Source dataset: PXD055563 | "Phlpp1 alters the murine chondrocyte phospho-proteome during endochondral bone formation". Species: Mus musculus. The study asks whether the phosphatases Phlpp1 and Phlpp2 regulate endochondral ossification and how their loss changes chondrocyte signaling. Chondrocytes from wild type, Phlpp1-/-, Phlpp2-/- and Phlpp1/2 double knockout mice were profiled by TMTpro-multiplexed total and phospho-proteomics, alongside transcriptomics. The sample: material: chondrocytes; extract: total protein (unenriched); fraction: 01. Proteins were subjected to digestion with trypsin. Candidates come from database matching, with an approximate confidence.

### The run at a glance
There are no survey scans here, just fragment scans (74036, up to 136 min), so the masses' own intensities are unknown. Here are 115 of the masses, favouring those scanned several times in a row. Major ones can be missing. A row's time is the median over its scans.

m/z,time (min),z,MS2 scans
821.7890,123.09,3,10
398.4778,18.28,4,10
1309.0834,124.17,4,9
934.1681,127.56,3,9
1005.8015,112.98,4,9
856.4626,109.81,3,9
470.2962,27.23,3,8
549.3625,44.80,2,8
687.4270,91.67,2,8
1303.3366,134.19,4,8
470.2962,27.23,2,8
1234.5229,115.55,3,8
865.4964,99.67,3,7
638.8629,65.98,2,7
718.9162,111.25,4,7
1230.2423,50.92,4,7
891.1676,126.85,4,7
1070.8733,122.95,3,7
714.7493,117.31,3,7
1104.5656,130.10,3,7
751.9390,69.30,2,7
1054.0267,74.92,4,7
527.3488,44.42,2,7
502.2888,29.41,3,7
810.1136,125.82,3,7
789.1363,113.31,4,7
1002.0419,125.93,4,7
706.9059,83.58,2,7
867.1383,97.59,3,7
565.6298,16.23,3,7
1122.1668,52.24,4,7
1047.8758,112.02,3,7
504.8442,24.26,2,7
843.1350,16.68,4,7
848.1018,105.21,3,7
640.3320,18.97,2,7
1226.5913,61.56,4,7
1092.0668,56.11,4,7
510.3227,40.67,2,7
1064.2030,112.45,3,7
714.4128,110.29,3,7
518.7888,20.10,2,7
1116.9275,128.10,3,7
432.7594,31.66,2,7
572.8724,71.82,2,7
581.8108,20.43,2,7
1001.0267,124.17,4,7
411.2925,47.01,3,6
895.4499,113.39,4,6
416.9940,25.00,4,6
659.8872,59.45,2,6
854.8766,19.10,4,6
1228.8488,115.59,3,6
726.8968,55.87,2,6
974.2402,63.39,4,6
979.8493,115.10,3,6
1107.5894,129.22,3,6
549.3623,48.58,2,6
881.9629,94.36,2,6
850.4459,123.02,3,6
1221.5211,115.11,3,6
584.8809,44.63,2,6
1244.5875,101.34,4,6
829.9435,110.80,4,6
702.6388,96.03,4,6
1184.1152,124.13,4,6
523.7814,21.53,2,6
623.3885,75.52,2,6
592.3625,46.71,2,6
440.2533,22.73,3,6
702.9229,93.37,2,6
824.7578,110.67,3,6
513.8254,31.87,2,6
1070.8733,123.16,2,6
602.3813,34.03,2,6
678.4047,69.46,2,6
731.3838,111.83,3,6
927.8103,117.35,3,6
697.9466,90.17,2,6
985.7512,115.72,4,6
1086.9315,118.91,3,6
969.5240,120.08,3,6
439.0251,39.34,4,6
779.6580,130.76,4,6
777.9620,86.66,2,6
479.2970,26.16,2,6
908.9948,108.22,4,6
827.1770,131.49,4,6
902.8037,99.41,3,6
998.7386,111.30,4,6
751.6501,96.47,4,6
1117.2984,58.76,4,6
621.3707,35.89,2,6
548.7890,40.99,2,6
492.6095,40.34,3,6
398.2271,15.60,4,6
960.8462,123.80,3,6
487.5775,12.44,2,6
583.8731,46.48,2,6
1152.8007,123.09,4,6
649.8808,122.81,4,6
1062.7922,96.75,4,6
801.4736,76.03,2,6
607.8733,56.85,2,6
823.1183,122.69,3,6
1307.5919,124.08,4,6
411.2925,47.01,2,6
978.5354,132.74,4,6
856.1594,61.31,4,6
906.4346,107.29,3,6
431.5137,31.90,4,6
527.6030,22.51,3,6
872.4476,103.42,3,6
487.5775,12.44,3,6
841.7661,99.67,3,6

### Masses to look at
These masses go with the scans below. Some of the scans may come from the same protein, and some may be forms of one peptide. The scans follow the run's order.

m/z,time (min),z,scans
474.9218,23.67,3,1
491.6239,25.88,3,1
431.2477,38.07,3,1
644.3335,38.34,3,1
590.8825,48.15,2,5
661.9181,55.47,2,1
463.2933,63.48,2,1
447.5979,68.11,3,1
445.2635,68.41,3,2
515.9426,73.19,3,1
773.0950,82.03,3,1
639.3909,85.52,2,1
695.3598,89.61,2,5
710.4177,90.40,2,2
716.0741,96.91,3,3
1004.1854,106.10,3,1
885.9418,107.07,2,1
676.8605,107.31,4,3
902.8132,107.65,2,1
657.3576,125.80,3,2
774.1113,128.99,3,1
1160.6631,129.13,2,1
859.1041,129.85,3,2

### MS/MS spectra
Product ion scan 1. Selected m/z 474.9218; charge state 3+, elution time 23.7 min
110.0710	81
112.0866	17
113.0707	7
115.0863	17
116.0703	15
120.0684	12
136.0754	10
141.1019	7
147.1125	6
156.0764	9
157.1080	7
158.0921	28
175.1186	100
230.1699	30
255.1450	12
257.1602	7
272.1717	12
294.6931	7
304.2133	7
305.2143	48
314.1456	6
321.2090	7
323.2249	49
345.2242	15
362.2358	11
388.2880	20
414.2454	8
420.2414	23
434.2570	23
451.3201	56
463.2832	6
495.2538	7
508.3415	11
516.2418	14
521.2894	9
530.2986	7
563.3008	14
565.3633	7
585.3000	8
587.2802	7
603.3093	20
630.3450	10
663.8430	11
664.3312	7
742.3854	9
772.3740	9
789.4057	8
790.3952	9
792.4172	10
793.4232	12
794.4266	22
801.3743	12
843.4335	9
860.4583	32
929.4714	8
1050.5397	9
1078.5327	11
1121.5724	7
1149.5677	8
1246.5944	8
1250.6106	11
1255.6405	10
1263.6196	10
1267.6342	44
ID: (+304.21)-EETREEAVR
Conf.: confident, 99%
Assigned peaks:
y1 175.1186
y3 345.2242
y5 603.3093
y7 860.4583
y8++ 495.2538
b1 434.2570
b2 563.3008
b6 1078.5327
b7 1149.5677
y1-H2O 157.1080
y1-NH3 158.0921
y2-NH3 257.1602
y5-H2O 585.3000
y6-NH3 742.3854
y7-NH3 843.4335
a6 1050.5397
a7 1121.5724
internal ETRE 516.2418
immonium R-NH3 112.0866
cleaved tag 305.2143

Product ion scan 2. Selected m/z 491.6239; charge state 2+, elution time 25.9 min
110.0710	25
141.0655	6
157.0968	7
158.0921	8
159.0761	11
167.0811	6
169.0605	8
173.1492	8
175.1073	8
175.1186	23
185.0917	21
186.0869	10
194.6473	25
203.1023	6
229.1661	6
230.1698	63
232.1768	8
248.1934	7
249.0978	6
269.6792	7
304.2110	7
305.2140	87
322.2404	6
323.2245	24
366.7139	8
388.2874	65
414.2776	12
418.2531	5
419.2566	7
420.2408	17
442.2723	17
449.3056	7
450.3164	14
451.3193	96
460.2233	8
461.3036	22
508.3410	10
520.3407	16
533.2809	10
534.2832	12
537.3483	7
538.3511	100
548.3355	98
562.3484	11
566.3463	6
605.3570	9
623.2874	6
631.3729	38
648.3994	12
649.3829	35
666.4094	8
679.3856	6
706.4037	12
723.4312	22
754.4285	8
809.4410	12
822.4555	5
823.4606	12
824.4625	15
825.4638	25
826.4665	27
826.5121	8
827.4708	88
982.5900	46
ID: no confident match

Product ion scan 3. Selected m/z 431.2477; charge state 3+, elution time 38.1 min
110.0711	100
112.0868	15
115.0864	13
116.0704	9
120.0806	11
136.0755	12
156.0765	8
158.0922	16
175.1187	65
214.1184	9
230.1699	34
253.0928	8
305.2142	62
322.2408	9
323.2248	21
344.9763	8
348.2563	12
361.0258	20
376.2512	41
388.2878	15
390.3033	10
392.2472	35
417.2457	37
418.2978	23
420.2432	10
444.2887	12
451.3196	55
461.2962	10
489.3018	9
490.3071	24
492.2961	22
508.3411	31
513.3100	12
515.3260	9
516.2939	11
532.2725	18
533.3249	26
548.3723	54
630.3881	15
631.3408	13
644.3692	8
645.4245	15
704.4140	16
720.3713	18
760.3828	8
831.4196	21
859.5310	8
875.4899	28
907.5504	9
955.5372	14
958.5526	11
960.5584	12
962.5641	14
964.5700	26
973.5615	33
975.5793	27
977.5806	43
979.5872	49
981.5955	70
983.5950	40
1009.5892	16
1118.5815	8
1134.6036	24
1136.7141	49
ID: (+304.21)-RAEVDLER
Conf.: probable, 90%
Assigned peaks:
y1 175.1187
y3 417.2457
y4 532.2725
y5 631.3408
y6 760.3828
y7 831.4196
b5 875.4899
y1-NH3 158.0922
b2-NH3 515.3260
b3-NH3 644.3692
immonium R-NH3 112.0868
cleaved tag 305.2142

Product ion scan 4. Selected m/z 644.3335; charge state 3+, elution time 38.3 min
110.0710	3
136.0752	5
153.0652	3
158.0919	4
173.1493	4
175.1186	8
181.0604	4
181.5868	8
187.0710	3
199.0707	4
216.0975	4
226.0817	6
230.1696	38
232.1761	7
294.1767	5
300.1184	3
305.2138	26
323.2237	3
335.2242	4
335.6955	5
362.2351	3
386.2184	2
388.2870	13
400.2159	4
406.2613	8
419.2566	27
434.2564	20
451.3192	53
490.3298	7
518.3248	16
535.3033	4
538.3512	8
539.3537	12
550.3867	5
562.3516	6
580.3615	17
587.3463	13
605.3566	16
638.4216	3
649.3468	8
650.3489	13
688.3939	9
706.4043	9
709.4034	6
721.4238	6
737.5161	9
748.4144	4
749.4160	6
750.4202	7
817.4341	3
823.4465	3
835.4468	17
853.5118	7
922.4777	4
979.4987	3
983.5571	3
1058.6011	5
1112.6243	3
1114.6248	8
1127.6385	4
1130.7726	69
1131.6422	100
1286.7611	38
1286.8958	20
ID: (+304.21)-NVSTESGENEEK(+304.21)
Conf.: confident, 99%
Assigned peaks:
y1 451.3192
y2 580.3615
y3 709.4034
y4 823.4465
b1 419.2566
b2 518.3248
b3 605.3566
b4 706.4043
b5 835.4468
b6 922.4777
b7 979.4987
y2-H2O 562.3516
b3-H2O 587.3463
b4-H2O 688.3939
b5-H2O 817.4341
a2 490.3298
cleaved tag 305.2138

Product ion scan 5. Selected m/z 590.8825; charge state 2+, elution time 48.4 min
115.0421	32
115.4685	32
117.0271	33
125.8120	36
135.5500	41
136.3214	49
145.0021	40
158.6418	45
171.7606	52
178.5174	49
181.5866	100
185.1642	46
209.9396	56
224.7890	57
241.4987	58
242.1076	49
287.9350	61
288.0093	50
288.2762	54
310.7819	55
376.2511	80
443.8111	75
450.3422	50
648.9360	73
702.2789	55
ID: no peptide assigned

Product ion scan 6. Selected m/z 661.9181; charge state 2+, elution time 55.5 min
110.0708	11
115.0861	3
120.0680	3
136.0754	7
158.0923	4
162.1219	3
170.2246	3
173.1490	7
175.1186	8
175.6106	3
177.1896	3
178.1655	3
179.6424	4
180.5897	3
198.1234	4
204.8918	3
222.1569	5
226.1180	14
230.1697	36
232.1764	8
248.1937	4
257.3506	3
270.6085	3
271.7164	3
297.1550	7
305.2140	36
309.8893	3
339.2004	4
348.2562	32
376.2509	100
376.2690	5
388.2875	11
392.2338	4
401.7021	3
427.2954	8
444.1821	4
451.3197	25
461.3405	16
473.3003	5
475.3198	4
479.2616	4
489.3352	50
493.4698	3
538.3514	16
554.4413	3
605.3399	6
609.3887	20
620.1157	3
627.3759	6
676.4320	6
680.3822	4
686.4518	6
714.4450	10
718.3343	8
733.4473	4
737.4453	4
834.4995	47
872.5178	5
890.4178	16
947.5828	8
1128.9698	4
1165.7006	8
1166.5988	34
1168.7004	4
ID: (+304.21)-ALPQASK(+304.21)
Conf.: confident, 99%
Assigned peaks:
y1 451.3197
y2 538.3514
y3 609.3887
y4 737.4453
y5 834.4995
y6 947.5828
b1 376.2509
b2 489.3352
b4 714.4450
b6 872.5178
a1 348.2562
a2 461.3405
a4 686.4518
internal PQ-CO 198.1234
internal PQ 226.1180
internal PQA 297.1550
internal LPQ 339.2004
cleaved tag 305.2140

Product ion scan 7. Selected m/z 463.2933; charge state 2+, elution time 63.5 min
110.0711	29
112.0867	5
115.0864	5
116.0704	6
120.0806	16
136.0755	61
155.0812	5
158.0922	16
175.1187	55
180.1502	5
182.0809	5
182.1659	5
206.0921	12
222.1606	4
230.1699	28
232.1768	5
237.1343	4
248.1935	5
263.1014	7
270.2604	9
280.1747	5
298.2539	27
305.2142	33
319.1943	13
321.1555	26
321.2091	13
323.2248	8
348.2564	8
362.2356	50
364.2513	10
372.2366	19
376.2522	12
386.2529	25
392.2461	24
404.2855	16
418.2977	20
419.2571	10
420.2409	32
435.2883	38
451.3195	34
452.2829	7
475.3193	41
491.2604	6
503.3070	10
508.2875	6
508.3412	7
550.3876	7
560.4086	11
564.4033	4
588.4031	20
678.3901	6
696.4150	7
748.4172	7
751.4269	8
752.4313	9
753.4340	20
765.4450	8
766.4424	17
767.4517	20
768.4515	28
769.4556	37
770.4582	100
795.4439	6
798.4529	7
ID: unassigned

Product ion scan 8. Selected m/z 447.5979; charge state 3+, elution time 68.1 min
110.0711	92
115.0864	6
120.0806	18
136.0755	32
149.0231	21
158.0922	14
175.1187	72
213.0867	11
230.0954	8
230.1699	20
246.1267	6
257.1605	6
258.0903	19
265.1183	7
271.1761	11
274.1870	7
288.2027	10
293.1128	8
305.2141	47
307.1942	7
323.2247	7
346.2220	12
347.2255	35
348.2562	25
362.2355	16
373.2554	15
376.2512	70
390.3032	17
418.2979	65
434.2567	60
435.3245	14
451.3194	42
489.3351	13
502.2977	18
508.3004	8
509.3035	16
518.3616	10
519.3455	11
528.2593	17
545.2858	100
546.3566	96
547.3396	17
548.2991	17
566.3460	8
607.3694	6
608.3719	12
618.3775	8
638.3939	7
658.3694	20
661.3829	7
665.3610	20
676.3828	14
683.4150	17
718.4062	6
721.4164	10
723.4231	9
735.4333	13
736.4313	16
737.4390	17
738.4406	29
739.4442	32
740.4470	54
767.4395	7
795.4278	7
ID: (+304.21)-LQHLPC(+57.02)LR
Conf.: confident, 99%
Assigned peaks:
y1 175.1187
y2 288.2027
y4 545.2858
y5 658.3694
y6 795.4278
b1 418.2979
b2 546.3566
b3 683.4150
y1-NH3 158.0922
y2-NH3 271.1761
y4-NH3 528.2593
a1 390.3032
a2 518.3616
immonium H 110.0711
cleaved tag 305.2141

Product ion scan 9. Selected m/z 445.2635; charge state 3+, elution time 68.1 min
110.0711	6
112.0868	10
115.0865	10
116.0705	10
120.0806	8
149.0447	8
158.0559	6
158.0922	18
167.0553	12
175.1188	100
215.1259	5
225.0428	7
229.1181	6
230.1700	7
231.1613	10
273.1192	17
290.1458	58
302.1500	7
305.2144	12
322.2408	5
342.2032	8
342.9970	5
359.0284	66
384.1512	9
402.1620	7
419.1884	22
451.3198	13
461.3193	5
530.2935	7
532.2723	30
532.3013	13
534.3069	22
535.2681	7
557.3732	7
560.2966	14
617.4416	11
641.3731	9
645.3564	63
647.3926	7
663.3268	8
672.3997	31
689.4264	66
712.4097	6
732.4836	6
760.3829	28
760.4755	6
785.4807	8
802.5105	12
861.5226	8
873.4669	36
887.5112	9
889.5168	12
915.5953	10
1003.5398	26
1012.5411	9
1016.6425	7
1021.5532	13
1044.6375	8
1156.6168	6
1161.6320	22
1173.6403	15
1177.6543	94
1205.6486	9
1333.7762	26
ID: (+304.21)-RLDLLEDR
Conf.: confident, 99%
Assigned peaks:
y1 175.1188
y2 290.1458
y3 419.1884
y4 532.2723
y5 645.3564
y6 760.3829
y7 873.4669
b1 461.3193
b1++ 231.1613
b3 689.4264
b4 802.5105
b5 915.5953
b6 1044.6375
y1-NH3 158.0922
y2-NH3 273.1192
y3-NH3 402.1620
b2-NH3 557.3732
b3-NH3 672.3997
b4-NH3 785.4807
a6 1016.6425
p 1333.7762
internal LD 229.1181
internal LDL 342.2032
immonium R-NH3 112.0868
cleaved tag 305.2144

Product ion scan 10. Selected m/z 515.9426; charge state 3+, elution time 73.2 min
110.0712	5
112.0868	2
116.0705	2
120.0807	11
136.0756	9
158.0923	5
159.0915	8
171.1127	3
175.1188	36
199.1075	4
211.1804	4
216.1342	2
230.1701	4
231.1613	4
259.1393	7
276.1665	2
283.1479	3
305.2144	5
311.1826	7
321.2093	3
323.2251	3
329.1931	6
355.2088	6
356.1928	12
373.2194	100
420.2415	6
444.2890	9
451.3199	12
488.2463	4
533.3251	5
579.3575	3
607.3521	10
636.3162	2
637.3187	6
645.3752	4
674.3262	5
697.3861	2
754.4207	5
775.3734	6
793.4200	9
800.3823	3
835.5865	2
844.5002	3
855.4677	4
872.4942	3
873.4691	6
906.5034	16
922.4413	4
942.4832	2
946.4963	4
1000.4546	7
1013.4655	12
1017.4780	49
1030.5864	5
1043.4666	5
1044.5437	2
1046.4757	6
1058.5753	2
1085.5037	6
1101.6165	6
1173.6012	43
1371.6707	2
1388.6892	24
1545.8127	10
ID: (+304.21)-RYFTWDPTR
Conf.: confident, 99%
Assigned peaks:
y1 175.1188
y2 276.1665
y3 373.2194
y4 488.2463
y5 674.3262
y6 775.3734
y7 922.4413
y8 1085.5037
b1++ 231.1613
b4 872.4942
b5 1058.5753
b6 1173.6012
y1-NH3 158.0923
y2-NH3 259.1393
y3-H2O 355.2088
y3-NH3 356.1928
b2-NH3 607.3521
b3-NH3 754.4207
b4-NH3 855.4677
a4 844.5002
p 1545.8127
internal PT-CO 171.1127
internal PT 199.1075
immonium R-NH3 112.0868
immonium F 120.0807
immonium Y 136.0756
immonium W 159.0915
cleaved tag 305.2144

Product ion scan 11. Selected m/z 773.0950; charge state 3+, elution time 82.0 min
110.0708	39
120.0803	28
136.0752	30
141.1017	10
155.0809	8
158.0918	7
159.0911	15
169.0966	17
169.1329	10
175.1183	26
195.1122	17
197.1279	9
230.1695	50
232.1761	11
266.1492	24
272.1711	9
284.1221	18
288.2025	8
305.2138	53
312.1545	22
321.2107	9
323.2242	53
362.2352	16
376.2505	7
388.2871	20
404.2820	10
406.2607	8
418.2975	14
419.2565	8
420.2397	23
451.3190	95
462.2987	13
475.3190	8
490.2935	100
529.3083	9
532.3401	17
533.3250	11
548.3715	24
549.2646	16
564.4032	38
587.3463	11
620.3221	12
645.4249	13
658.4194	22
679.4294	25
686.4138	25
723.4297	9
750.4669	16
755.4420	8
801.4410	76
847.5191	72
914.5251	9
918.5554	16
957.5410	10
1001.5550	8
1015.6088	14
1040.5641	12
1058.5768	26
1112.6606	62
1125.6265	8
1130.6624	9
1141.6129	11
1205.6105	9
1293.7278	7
ID: (+304.21)-GQPVDLSGM(+15.99)PPAPADLK(+304.21)
Conf.: confident, 99%
Assigned peaks:
y1 451.3190
y2 564.4032
y3 679.4294
y4 750.4669
y5 847.5191
y6 918.5554
y7 1015.6088
y8 1112.6606
b1 362.2352
b2 490.2935
b3 587.3463
b4 686.4138
b5 801.4410
b6 914.5251
b7 1001.5550
b8 1058.5768
b9 1205.6105
b8-H2O 1040.5641
b9-CH4SO 1141.6129
a2 462.2987
a4 658.4194
internal PA-CO 141.1017
internal PA 169.0966
internal PV-CO 169.1329
internal PP 195.1122
internal PV 197.1279
internal PPA 266.1492
internal PAD 284.1221
internal PVD 312.1545
internal PPAPAD 549.2646
cleaved tag 305.2138

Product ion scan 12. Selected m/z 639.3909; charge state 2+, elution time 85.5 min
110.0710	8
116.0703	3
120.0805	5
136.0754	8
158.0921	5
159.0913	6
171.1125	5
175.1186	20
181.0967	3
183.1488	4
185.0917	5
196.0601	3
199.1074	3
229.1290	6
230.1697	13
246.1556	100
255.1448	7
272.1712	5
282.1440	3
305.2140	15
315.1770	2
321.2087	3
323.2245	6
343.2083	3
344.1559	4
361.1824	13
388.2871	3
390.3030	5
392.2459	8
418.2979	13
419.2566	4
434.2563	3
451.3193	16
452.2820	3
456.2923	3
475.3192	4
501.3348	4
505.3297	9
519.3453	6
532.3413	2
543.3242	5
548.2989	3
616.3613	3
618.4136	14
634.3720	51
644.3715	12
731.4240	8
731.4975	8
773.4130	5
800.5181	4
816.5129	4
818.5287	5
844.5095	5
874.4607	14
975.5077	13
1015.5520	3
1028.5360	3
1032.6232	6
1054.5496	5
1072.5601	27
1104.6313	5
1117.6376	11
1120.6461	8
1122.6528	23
ID: (+304.21)-SLLLSVN(+0.98)AR
Conf.: confident, 99%
Assigned peaks:
y1 175.1186
y2 246.1556
y3 361.1824
b1 392.2459
b2 505.3297
b3 618.4136
b4 731.4975
b5 818.5287
b7 1032.6232
y1-NH3 158.0921
y2-NH3 229.1290
y3-NH3 344.1559
b5-H2O 800.5181
cleaved tag 305.2140

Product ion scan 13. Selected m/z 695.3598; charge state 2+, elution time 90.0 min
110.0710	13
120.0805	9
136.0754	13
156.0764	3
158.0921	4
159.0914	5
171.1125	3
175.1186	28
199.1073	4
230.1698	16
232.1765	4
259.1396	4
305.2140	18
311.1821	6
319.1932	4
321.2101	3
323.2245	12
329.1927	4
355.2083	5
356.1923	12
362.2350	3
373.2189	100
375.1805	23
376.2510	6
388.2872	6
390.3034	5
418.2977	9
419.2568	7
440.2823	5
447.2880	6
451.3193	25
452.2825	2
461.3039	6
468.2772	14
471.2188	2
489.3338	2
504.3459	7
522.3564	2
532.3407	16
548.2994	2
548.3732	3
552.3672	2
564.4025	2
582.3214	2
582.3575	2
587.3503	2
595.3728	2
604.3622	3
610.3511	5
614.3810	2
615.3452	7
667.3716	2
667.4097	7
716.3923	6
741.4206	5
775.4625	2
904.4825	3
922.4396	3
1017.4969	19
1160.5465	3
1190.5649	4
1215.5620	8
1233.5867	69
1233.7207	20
Relative to scan 10, this peptide measures about 156.10 Da lighter. Recurring here: scan 10's y1, y3 and y7. Shifted by that mass: scan 10's b4 to 716.3923 (b3 here), b6 to 1017.4969 (b5 here).
ID: (+304.21)-YFTWDPTR
Conf.: confident, 98%
Assigned peaks:
y1 175.1186
y3 373.2189
y7 922.4396
b1 468.2772
b2 615.3452
b3 716.3923
b5 1017.4969
y1-NH3 158.0921
y2-NH3 259.1396
y3-H2O 355.2083
y3-NH3 356.1923
y4-NH3 471.2188
a1 440.2823
a2 587.3503
immonium F 120.0805
immonium Y 136.0754
immonium W 159.0914
cleaved tag 305.2140

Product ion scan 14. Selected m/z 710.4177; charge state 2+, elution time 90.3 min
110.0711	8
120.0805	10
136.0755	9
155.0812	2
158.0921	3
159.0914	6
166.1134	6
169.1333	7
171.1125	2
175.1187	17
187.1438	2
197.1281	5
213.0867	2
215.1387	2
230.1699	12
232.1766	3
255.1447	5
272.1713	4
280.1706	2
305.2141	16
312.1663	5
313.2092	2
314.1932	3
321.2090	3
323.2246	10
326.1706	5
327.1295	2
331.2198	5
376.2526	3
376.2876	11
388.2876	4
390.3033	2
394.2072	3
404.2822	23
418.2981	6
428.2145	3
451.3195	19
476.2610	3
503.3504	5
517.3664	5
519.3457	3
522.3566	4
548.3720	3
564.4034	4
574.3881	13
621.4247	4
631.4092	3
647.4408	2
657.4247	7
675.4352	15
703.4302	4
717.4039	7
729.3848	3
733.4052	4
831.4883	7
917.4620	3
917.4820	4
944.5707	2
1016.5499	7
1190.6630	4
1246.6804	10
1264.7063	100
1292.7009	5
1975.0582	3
ID: (+304.21)-VVAEQLFGPR
Conf.: confident, 99%
Assigned peaks:
y1 175.1187
y2 272.1713
y4 476.2610
y6 717.4039
y8 917.4820
y9 1016.5499
b1 404.2822
b2 503.3504
b3 574.3881
b4 703.4302
b5 831.4883
b6 944.5707
y1-NH3 158.0921
y2-NH3 255.1447
y3-NH3 312.1663
a1 376.2876
a4 675.4352
internal VAEQ 428.2145
immonium F 120.0805
cleaved tag 305.2141

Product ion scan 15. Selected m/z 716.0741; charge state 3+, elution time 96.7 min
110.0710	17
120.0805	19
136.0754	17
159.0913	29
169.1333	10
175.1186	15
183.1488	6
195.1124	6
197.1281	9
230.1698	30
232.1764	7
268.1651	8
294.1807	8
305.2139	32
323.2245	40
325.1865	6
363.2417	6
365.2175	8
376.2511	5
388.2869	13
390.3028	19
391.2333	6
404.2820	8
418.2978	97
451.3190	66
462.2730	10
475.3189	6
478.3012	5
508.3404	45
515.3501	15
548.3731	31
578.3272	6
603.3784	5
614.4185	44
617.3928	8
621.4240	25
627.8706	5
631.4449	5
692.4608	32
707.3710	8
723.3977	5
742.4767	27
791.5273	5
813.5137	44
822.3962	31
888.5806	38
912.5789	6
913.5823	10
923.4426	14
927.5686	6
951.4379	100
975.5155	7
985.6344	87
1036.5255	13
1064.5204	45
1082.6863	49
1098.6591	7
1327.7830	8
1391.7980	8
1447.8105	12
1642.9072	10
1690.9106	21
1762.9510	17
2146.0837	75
ID: (+304.21)-IC(+57.02)EDEIPPPVALGK(+304.21)
Conf.: confident, 99%
Assigned peaks:
y1 451.3190
y2 508.3404
y3 621.4240
y4 692.4608
y5 791.5273
y6 888.5806
y7 985.6344
y8 1082.6863
b1 418.2978
b2 578.3272
b3 707.3710
b4 822.3962
b5 951.4379
b6 1064.5204
a1 390.3028
a5 923.4426
a6 1036.5255
internal PV-CO 169.1333
internal PP 195.1124
internal PV 197.1281
internal PVA 268.1651
internal PPV 294.1807
internal PPVA 365.2175
internal PPPV 391.2333
internal PPPVA 462.2730
internal PPVAL 478.3012
cleaved tag 305.2139

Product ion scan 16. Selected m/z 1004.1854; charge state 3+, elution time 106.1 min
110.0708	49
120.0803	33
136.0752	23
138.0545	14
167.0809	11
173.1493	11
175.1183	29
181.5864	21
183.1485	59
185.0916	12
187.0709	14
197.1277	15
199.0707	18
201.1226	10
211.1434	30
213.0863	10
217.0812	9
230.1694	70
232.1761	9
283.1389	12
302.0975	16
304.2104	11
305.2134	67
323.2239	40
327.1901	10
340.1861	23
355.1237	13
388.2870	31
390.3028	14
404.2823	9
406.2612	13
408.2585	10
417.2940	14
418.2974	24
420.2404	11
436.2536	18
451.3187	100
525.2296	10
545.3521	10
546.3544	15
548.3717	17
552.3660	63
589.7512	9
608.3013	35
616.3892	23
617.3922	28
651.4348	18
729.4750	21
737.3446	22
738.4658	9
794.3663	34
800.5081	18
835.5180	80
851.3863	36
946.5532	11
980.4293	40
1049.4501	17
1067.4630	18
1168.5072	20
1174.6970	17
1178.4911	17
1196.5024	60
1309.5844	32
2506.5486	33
ID: (+304.21)-MGDEGGESELLGEDLPLEPSVTK(+304.21)
Conf.: confident, 99%
Assigned peaks:
y1 451.3187
y2 552.3660
y3 651.4348
y4 738.4658
y5 835.5180
y8 1174.6970
b1 436.2536
b3 608.3013
b4 737.3446
b5 794.3663
b6 851.3863
b7 980.4293
b8 1067.4630
b9 1196.5024
b10 1309.5844
y6-H2O 946.5532
b8-H2O 1049.4501
b9-H2O 1178.4911
a1 408.2585
a9 1168.5072
internal GDE 302.0975
internal PLE 340.1861
cleaved tag 305.2134

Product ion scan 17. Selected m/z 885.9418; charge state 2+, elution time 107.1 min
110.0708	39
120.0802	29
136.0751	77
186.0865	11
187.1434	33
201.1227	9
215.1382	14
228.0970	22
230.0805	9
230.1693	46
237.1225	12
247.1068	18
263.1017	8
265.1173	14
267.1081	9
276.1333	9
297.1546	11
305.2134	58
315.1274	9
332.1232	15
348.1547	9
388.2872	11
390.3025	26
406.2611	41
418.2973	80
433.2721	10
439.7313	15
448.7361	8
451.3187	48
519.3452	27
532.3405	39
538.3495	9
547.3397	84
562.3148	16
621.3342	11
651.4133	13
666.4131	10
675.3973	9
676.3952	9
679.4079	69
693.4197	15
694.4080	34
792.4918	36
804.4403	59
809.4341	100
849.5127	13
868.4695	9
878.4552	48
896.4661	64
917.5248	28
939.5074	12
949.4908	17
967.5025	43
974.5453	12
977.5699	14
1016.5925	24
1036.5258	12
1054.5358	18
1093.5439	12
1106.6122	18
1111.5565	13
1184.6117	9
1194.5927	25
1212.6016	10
ID: (+304.21)-IEFDSASGTYTLY
Conf.: confident, 99%
Assigned peaks:
b1 418.2973
b2 547.3397
b3 694.4080
b4 809.4341
b5 896.4661
b6 967.5025
b7 1054.5358
b8 1111.5565
b9 1212.6016
b3-H2O 676.3952
b5-H2O 878.4552
b6-H2O 949.4908
b7-H2O 1036.5258
b8-H2O 1093.5439
b9-H2O 1194.5927
a1 390.3025
a2 519.3452
a3 666.4131
a5 868.4695
a6 939.5074
a9 1184.6117
internal TL-CO 187.1434
internal TL 215.1382
internal TY-CO 237.1225
internal TY-H2O 247.1068
internal FD 263.1017
internal TY 265.1173
immonium F 120.0802
immonium Y 136.0751
cleaved tag 305.2134

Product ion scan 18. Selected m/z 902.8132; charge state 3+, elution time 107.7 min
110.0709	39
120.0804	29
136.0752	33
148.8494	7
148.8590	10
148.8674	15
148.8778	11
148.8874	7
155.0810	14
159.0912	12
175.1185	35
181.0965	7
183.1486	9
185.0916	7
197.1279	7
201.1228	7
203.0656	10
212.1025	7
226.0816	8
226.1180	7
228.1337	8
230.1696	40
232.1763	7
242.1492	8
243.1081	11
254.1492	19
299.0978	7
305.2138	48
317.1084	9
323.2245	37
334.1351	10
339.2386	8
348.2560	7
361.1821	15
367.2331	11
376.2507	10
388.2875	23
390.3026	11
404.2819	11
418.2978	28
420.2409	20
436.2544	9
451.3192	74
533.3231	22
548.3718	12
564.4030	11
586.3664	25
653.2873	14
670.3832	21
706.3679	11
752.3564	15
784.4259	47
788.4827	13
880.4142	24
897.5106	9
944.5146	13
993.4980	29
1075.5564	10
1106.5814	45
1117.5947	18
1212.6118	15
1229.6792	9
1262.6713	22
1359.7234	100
ID: (+304.21)-DIHNIYGLYVHMATADGLIQR with an M+2 precursor
Conf.: confident, 99%
Assigned peaks:
y1 175.1185
y5 586.3664
y9 944.5146
y10 1075.5564
y11 1212.6118
b1 420.2409
b2 533.3231
b3 670.3832
b4 784.4259
b5 897.5106
b7 1117.5947
immonium H 110.0709
immonium Y 136.0752
cleaved tag 305.2138

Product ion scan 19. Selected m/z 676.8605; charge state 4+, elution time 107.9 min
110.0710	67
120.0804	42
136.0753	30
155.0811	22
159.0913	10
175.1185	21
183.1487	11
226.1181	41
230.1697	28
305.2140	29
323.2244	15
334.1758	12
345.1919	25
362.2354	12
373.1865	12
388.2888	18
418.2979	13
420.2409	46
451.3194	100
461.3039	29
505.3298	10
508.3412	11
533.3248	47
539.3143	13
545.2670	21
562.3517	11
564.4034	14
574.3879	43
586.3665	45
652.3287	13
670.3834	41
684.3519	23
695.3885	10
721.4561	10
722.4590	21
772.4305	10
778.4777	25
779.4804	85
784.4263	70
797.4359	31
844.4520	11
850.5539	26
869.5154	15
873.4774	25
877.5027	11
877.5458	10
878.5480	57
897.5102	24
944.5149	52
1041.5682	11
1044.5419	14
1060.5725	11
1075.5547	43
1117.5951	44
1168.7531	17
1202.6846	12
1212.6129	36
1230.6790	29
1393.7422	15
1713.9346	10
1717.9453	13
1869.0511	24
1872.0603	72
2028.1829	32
ID: (+304.21)-DIHNIYGLYVHMATADGLIQR
Conf.: confident, 99%
Assigned peaks:
y1 175.1185
y5 586.3665
y7 772.4305
y8 873.4774
y9 944.5149
y10 1075.5547
y11 1212.6129
b1 420.2409
b2 533.3248
b3 670.3834
b4 784.4263
b5 897.5102
b6 1060.5725
b7 1117.5951
b8 1230.6790
b9 1393.7422
a2 505.3298
a5 869.5154
a8 1202.6846
internal IYG 334.1758
immonium H 110.0710
immonium Y 136.0753
cleaved tag 305.2140

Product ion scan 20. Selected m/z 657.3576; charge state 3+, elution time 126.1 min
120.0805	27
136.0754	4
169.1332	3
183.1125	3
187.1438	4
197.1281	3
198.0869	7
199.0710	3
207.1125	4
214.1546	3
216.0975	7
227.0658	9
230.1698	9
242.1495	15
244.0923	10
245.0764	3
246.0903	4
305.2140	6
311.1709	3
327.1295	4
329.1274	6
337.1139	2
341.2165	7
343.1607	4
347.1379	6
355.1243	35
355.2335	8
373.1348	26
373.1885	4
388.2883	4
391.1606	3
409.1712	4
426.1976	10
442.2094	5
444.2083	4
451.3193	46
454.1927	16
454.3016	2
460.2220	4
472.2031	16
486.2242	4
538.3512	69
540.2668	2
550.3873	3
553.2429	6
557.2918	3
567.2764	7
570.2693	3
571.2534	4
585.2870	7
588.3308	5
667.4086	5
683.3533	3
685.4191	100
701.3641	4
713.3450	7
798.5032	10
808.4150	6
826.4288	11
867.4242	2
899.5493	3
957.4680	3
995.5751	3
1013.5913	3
ID: EDQVIQLMNTIFSK(+304.21)
Conf.: confident, 99%
Assigned peaks:
y1 451.3193
y2 538.3512
y3 685.4191
y4 798.5032
y5 899.5493
y6 1013.5913
b2 245.0764
b3 373.1348
b4 472.2031
b5 585.2870
b6 713.3450
b7 826.4288
b8 957.4680
y3-H2O 667.4086
y6-H2O 995.5751
b2-H2O 227.0658
b3-H2O 355.1243
b4-H2O 454.1927
b5-H2O 567.2764
b7-H2O 808.4150
a4 444.2083
a5 557.2918
internal NT-H2O 198.0869
internal IQ-CO 214.1546
internal NT 216.0975
internal IQ 242.1495
internal DQ 244.0923
internal MN 246.0903
internal MNT-H2O 329.1274
internal QVI 341.2165
internal DQV 343.1607
internal MNT 347.1379
internal IQL 355.2335
internal QLM 373.1885
internal VIQL 454.3016
internal LMNT 460.2220
immonium F 120.0805
cleaved tag 305.2140

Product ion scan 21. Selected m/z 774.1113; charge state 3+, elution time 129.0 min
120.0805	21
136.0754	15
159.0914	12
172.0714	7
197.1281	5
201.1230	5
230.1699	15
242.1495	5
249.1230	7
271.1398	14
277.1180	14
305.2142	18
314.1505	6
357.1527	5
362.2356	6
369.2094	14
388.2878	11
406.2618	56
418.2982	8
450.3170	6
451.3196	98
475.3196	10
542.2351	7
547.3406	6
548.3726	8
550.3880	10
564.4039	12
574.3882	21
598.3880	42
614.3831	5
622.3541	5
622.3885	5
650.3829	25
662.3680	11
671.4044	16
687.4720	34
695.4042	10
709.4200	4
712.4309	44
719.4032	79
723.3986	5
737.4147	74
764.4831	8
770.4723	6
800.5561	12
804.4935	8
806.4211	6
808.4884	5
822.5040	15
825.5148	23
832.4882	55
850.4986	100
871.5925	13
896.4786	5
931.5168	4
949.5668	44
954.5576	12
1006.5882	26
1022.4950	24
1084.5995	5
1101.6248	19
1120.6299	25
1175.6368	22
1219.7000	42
ID: (+304.21)-TPFSLVGNVFELNFK(+304.21)
Conf.: confident, 99%
Assigned peaks:
y1 451.3196
y2 598.3880
y3 712.4309
y4 825.5148
y5 954.5576
y6 1101.6248
b1 406.2618
b3 650.3829
b4 737.4147
b5 850.4986
b6 949.5668
b7 1006.5882
b8 1120.6299
b9 1219.7000
y3-NH3 695.4042
y4-NH3 808.4884
y6-NH3 1084.5995
b4-H2O 719.4032
b5-H2O 832.4882
a2 475.3196
a3 622.3885
a4 709.4200
a5 822.5040
internal GN 172.0714
internal SL 201.1230
internal FE-CO 249.1230
internal VGN 271.1398
internal FE 277.1180
immonium F 120.0805
cleaved tag 305.2142

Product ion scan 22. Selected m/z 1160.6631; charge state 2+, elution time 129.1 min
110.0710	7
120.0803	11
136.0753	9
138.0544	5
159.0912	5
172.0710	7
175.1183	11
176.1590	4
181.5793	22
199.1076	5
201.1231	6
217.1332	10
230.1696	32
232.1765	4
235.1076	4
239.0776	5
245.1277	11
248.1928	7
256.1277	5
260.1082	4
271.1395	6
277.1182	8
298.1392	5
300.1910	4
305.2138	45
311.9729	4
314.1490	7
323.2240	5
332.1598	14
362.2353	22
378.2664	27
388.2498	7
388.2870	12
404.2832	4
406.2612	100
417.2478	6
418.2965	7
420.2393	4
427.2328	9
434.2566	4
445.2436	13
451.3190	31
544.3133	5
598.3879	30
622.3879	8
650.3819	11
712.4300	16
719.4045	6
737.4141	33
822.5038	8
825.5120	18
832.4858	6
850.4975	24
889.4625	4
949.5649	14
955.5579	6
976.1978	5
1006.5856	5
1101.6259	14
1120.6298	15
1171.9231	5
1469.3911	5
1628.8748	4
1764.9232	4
The same neutral mass as scan 21, in a different charge state and at about the same time. The peaks in common include scan 21's b6, b7, b8, y1, y2, y3, y4 and y6.
ID: (+304.21)-TPFSLVGNVFELNFK(+304.21)
Conf.: confident, 99%
Assigned peaks:
y1 451.3190
y2 598.3879
y3 712.4300
y4 825.5120
y6 1101.6259
b1 406.2612
b3 650.3819
b4 737.4141
b5 850.4975
b6 949.5649
b7 1006.5856
b8 1120.6298
b4-H2O 719.4045
b5-H2O 832.4858
a1 378.2664
a3 622.3879
a5 822.5038
internal GN 172.0710
internal SL 201.1231
internal PF-CO 217.1332
internal FS 235.1076
internal PF 245.1277
internal VGN 271.1395
internal FE 277.1182
internal SLV 300.1910
internal PFS-H2O 314.1490
internal PFS 332.1598
internal PFSL 445.2436
internal PFSLV 544.3133
immonium F 120.0803
cleaved tag 305.2138

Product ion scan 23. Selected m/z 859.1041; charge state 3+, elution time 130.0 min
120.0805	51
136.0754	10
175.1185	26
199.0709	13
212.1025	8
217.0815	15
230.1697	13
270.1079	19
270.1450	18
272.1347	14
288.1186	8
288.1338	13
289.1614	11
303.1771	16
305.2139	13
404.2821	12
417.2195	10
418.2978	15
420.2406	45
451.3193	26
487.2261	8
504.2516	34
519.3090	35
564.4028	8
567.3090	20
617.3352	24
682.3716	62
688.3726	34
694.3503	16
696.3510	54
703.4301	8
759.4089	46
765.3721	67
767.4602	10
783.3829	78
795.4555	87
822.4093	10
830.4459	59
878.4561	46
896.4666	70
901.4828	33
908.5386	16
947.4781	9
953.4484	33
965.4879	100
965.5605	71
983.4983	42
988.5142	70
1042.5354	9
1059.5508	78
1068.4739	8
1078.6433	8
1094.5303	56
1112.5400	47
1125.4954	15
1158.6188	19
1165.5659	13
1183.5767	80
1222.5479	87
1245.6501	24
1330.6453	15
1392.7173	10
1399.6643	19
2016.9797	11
ID: (+304.21)-N(+0.98)FESLSEAFSVASAAAALSQNR
Conf.: confident, 99%
Assigned peaks:
y1 175.1185
y2 289.1614
y3 417.2195
y4 504.2516
y5 617.3352
y6 688.3726
y7 759.4089
y8 830.4459
y9 901.4828
y10 988.5142
y11 1059.5508
y12 1158.6188
y13 1245.6501
y14 1392.7173
b1 420.2406
b2 567.3090
b3 696.3510
b4 783.3829
b5 896.4666
b6 983.4983
b7 1112.5400
b8 1183.5767
b9 1330.6453
y2-NH3 272.1347
y4-NH3 487.2261
b4-H2O 765.3721
b5-H2O 878.4561
b6-H2O 965.4879
b7-H2O 1094.5303
b8-H2O 1165.5659
b10-H2O 1399.6643
internal ES-H2O 199.0709
internal ES 217.0815
internal SEA-H2O 270.1079
internal SEA 288.1186
immonium F 120.0805
cleaved tag 305.2139

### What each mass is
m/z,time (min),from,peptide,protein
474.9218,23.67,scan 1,(+304.21)-EETREEAVR,Rlbp1
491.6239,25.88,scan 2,unassigned,-
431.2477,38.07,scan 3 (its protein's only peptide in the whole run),(+304.21)-RAEVDLER,Cxxc1 (rests on one peptide)
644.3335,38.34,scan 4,(+304.21)-NVSTESGENEEK(+304.21),Spag9
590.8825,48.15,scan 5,unassigned,-
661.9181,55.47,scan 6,(+304.21)-ALPQASK(+304.21),Cc2d1b (or a close relative)
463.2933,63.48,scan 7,unassigned,-
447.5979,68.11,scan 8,(+304.21)-LQHLPC(+57.02)LR,Map1s
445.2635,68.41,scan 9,(+304.21)-RLDLLEDR,Ganab
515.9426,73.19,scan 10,(+304.21)-RYFTWDPTR,Ganab
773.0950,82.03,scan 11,(+304.21)-GQPVDLSGM(+15.99)PPAPADLK(+304.21),Cc2d1b
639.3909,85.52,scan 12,(+304.21)-SLLLSVN(+0.98)AR,Ganab
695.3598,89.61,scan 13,(+304.21)-YFTWDPTR,Ganab
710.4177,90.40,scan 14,(+304.21)-VVAEQLFGPR,Rlbp1
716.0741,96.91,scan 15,(+304.21)-IC(+57.02)EDEIPPPVALGK(+304.21),Cc2d1b
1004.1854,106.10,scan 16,(+304.21)-MGDEGGESELLGEDLPLEPSVTK(+304.21),Spag9
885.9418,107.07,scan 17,(+304.21)-IEFDSASGTYTLY,Rpn2
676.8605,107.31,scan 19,(+304.21)-DIHNIYGLYVHMATADGLIQR,Ganab
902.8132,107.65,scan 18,(+304.21)-DIHNIYGLYVHMATADGLIQR with an M+2 precursor,Ganab
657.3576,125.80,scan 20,EDQVIQLMNTIFSK(+304.21),Rpn2
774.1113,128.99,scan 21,(+304.21)-TPFSLVGNVFELNFK(+304.21),Rpn2
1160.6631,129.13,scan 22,(+304.21)-TPFSLVGNVFELNFK(+304.21),Rpn2
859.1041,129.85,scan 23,(+304.21)-N(+0.98)FESLSEAFSVASAAAALSQNR,Rpn2

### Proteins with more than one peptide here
- Scans 1 and 14: 2 peptides of Retinaldehyde-binding protein 1 (Rlbp1, Q9Z275). These scans cover residues 56-64 and 300-309 of its 317 residues.
- Scans 4 and 16: 2 peptides of C-Jun-amino-terminal kinase-interacting protein 4 (Spag9, Q58A65). These scans cover residues 327-338 and 1283-1305 of its 1321 residues.
- Scans 6, 11 and 15: 3 peptides of Coiled-coil and C2 domain-containing protein 1B (Cc2d1b, Q8BRN9). These scans cover residues 215-228 and 323-346 of its 848 residues. 1 of the peptides could also come from a close relative.
- Scans 9, 10, 12, 13, 18 and 19: 5 peptides of Neutral alpha-glucosidase AB (Ganab, Q8BHN3). These scans cover residues 157-173, 437-445 and 570-590 of its 944 residues.
- Scans 17, 20, 21, 22 and 23: 4 peptides of Dolichyl-diphosphooligosaccharide--protein glycosyltransferase subunit 2 (Rpn2, Q9DBG6). These scans cover residues 230-243, 245-266, 323-337 and 470-482 of its 631 residues.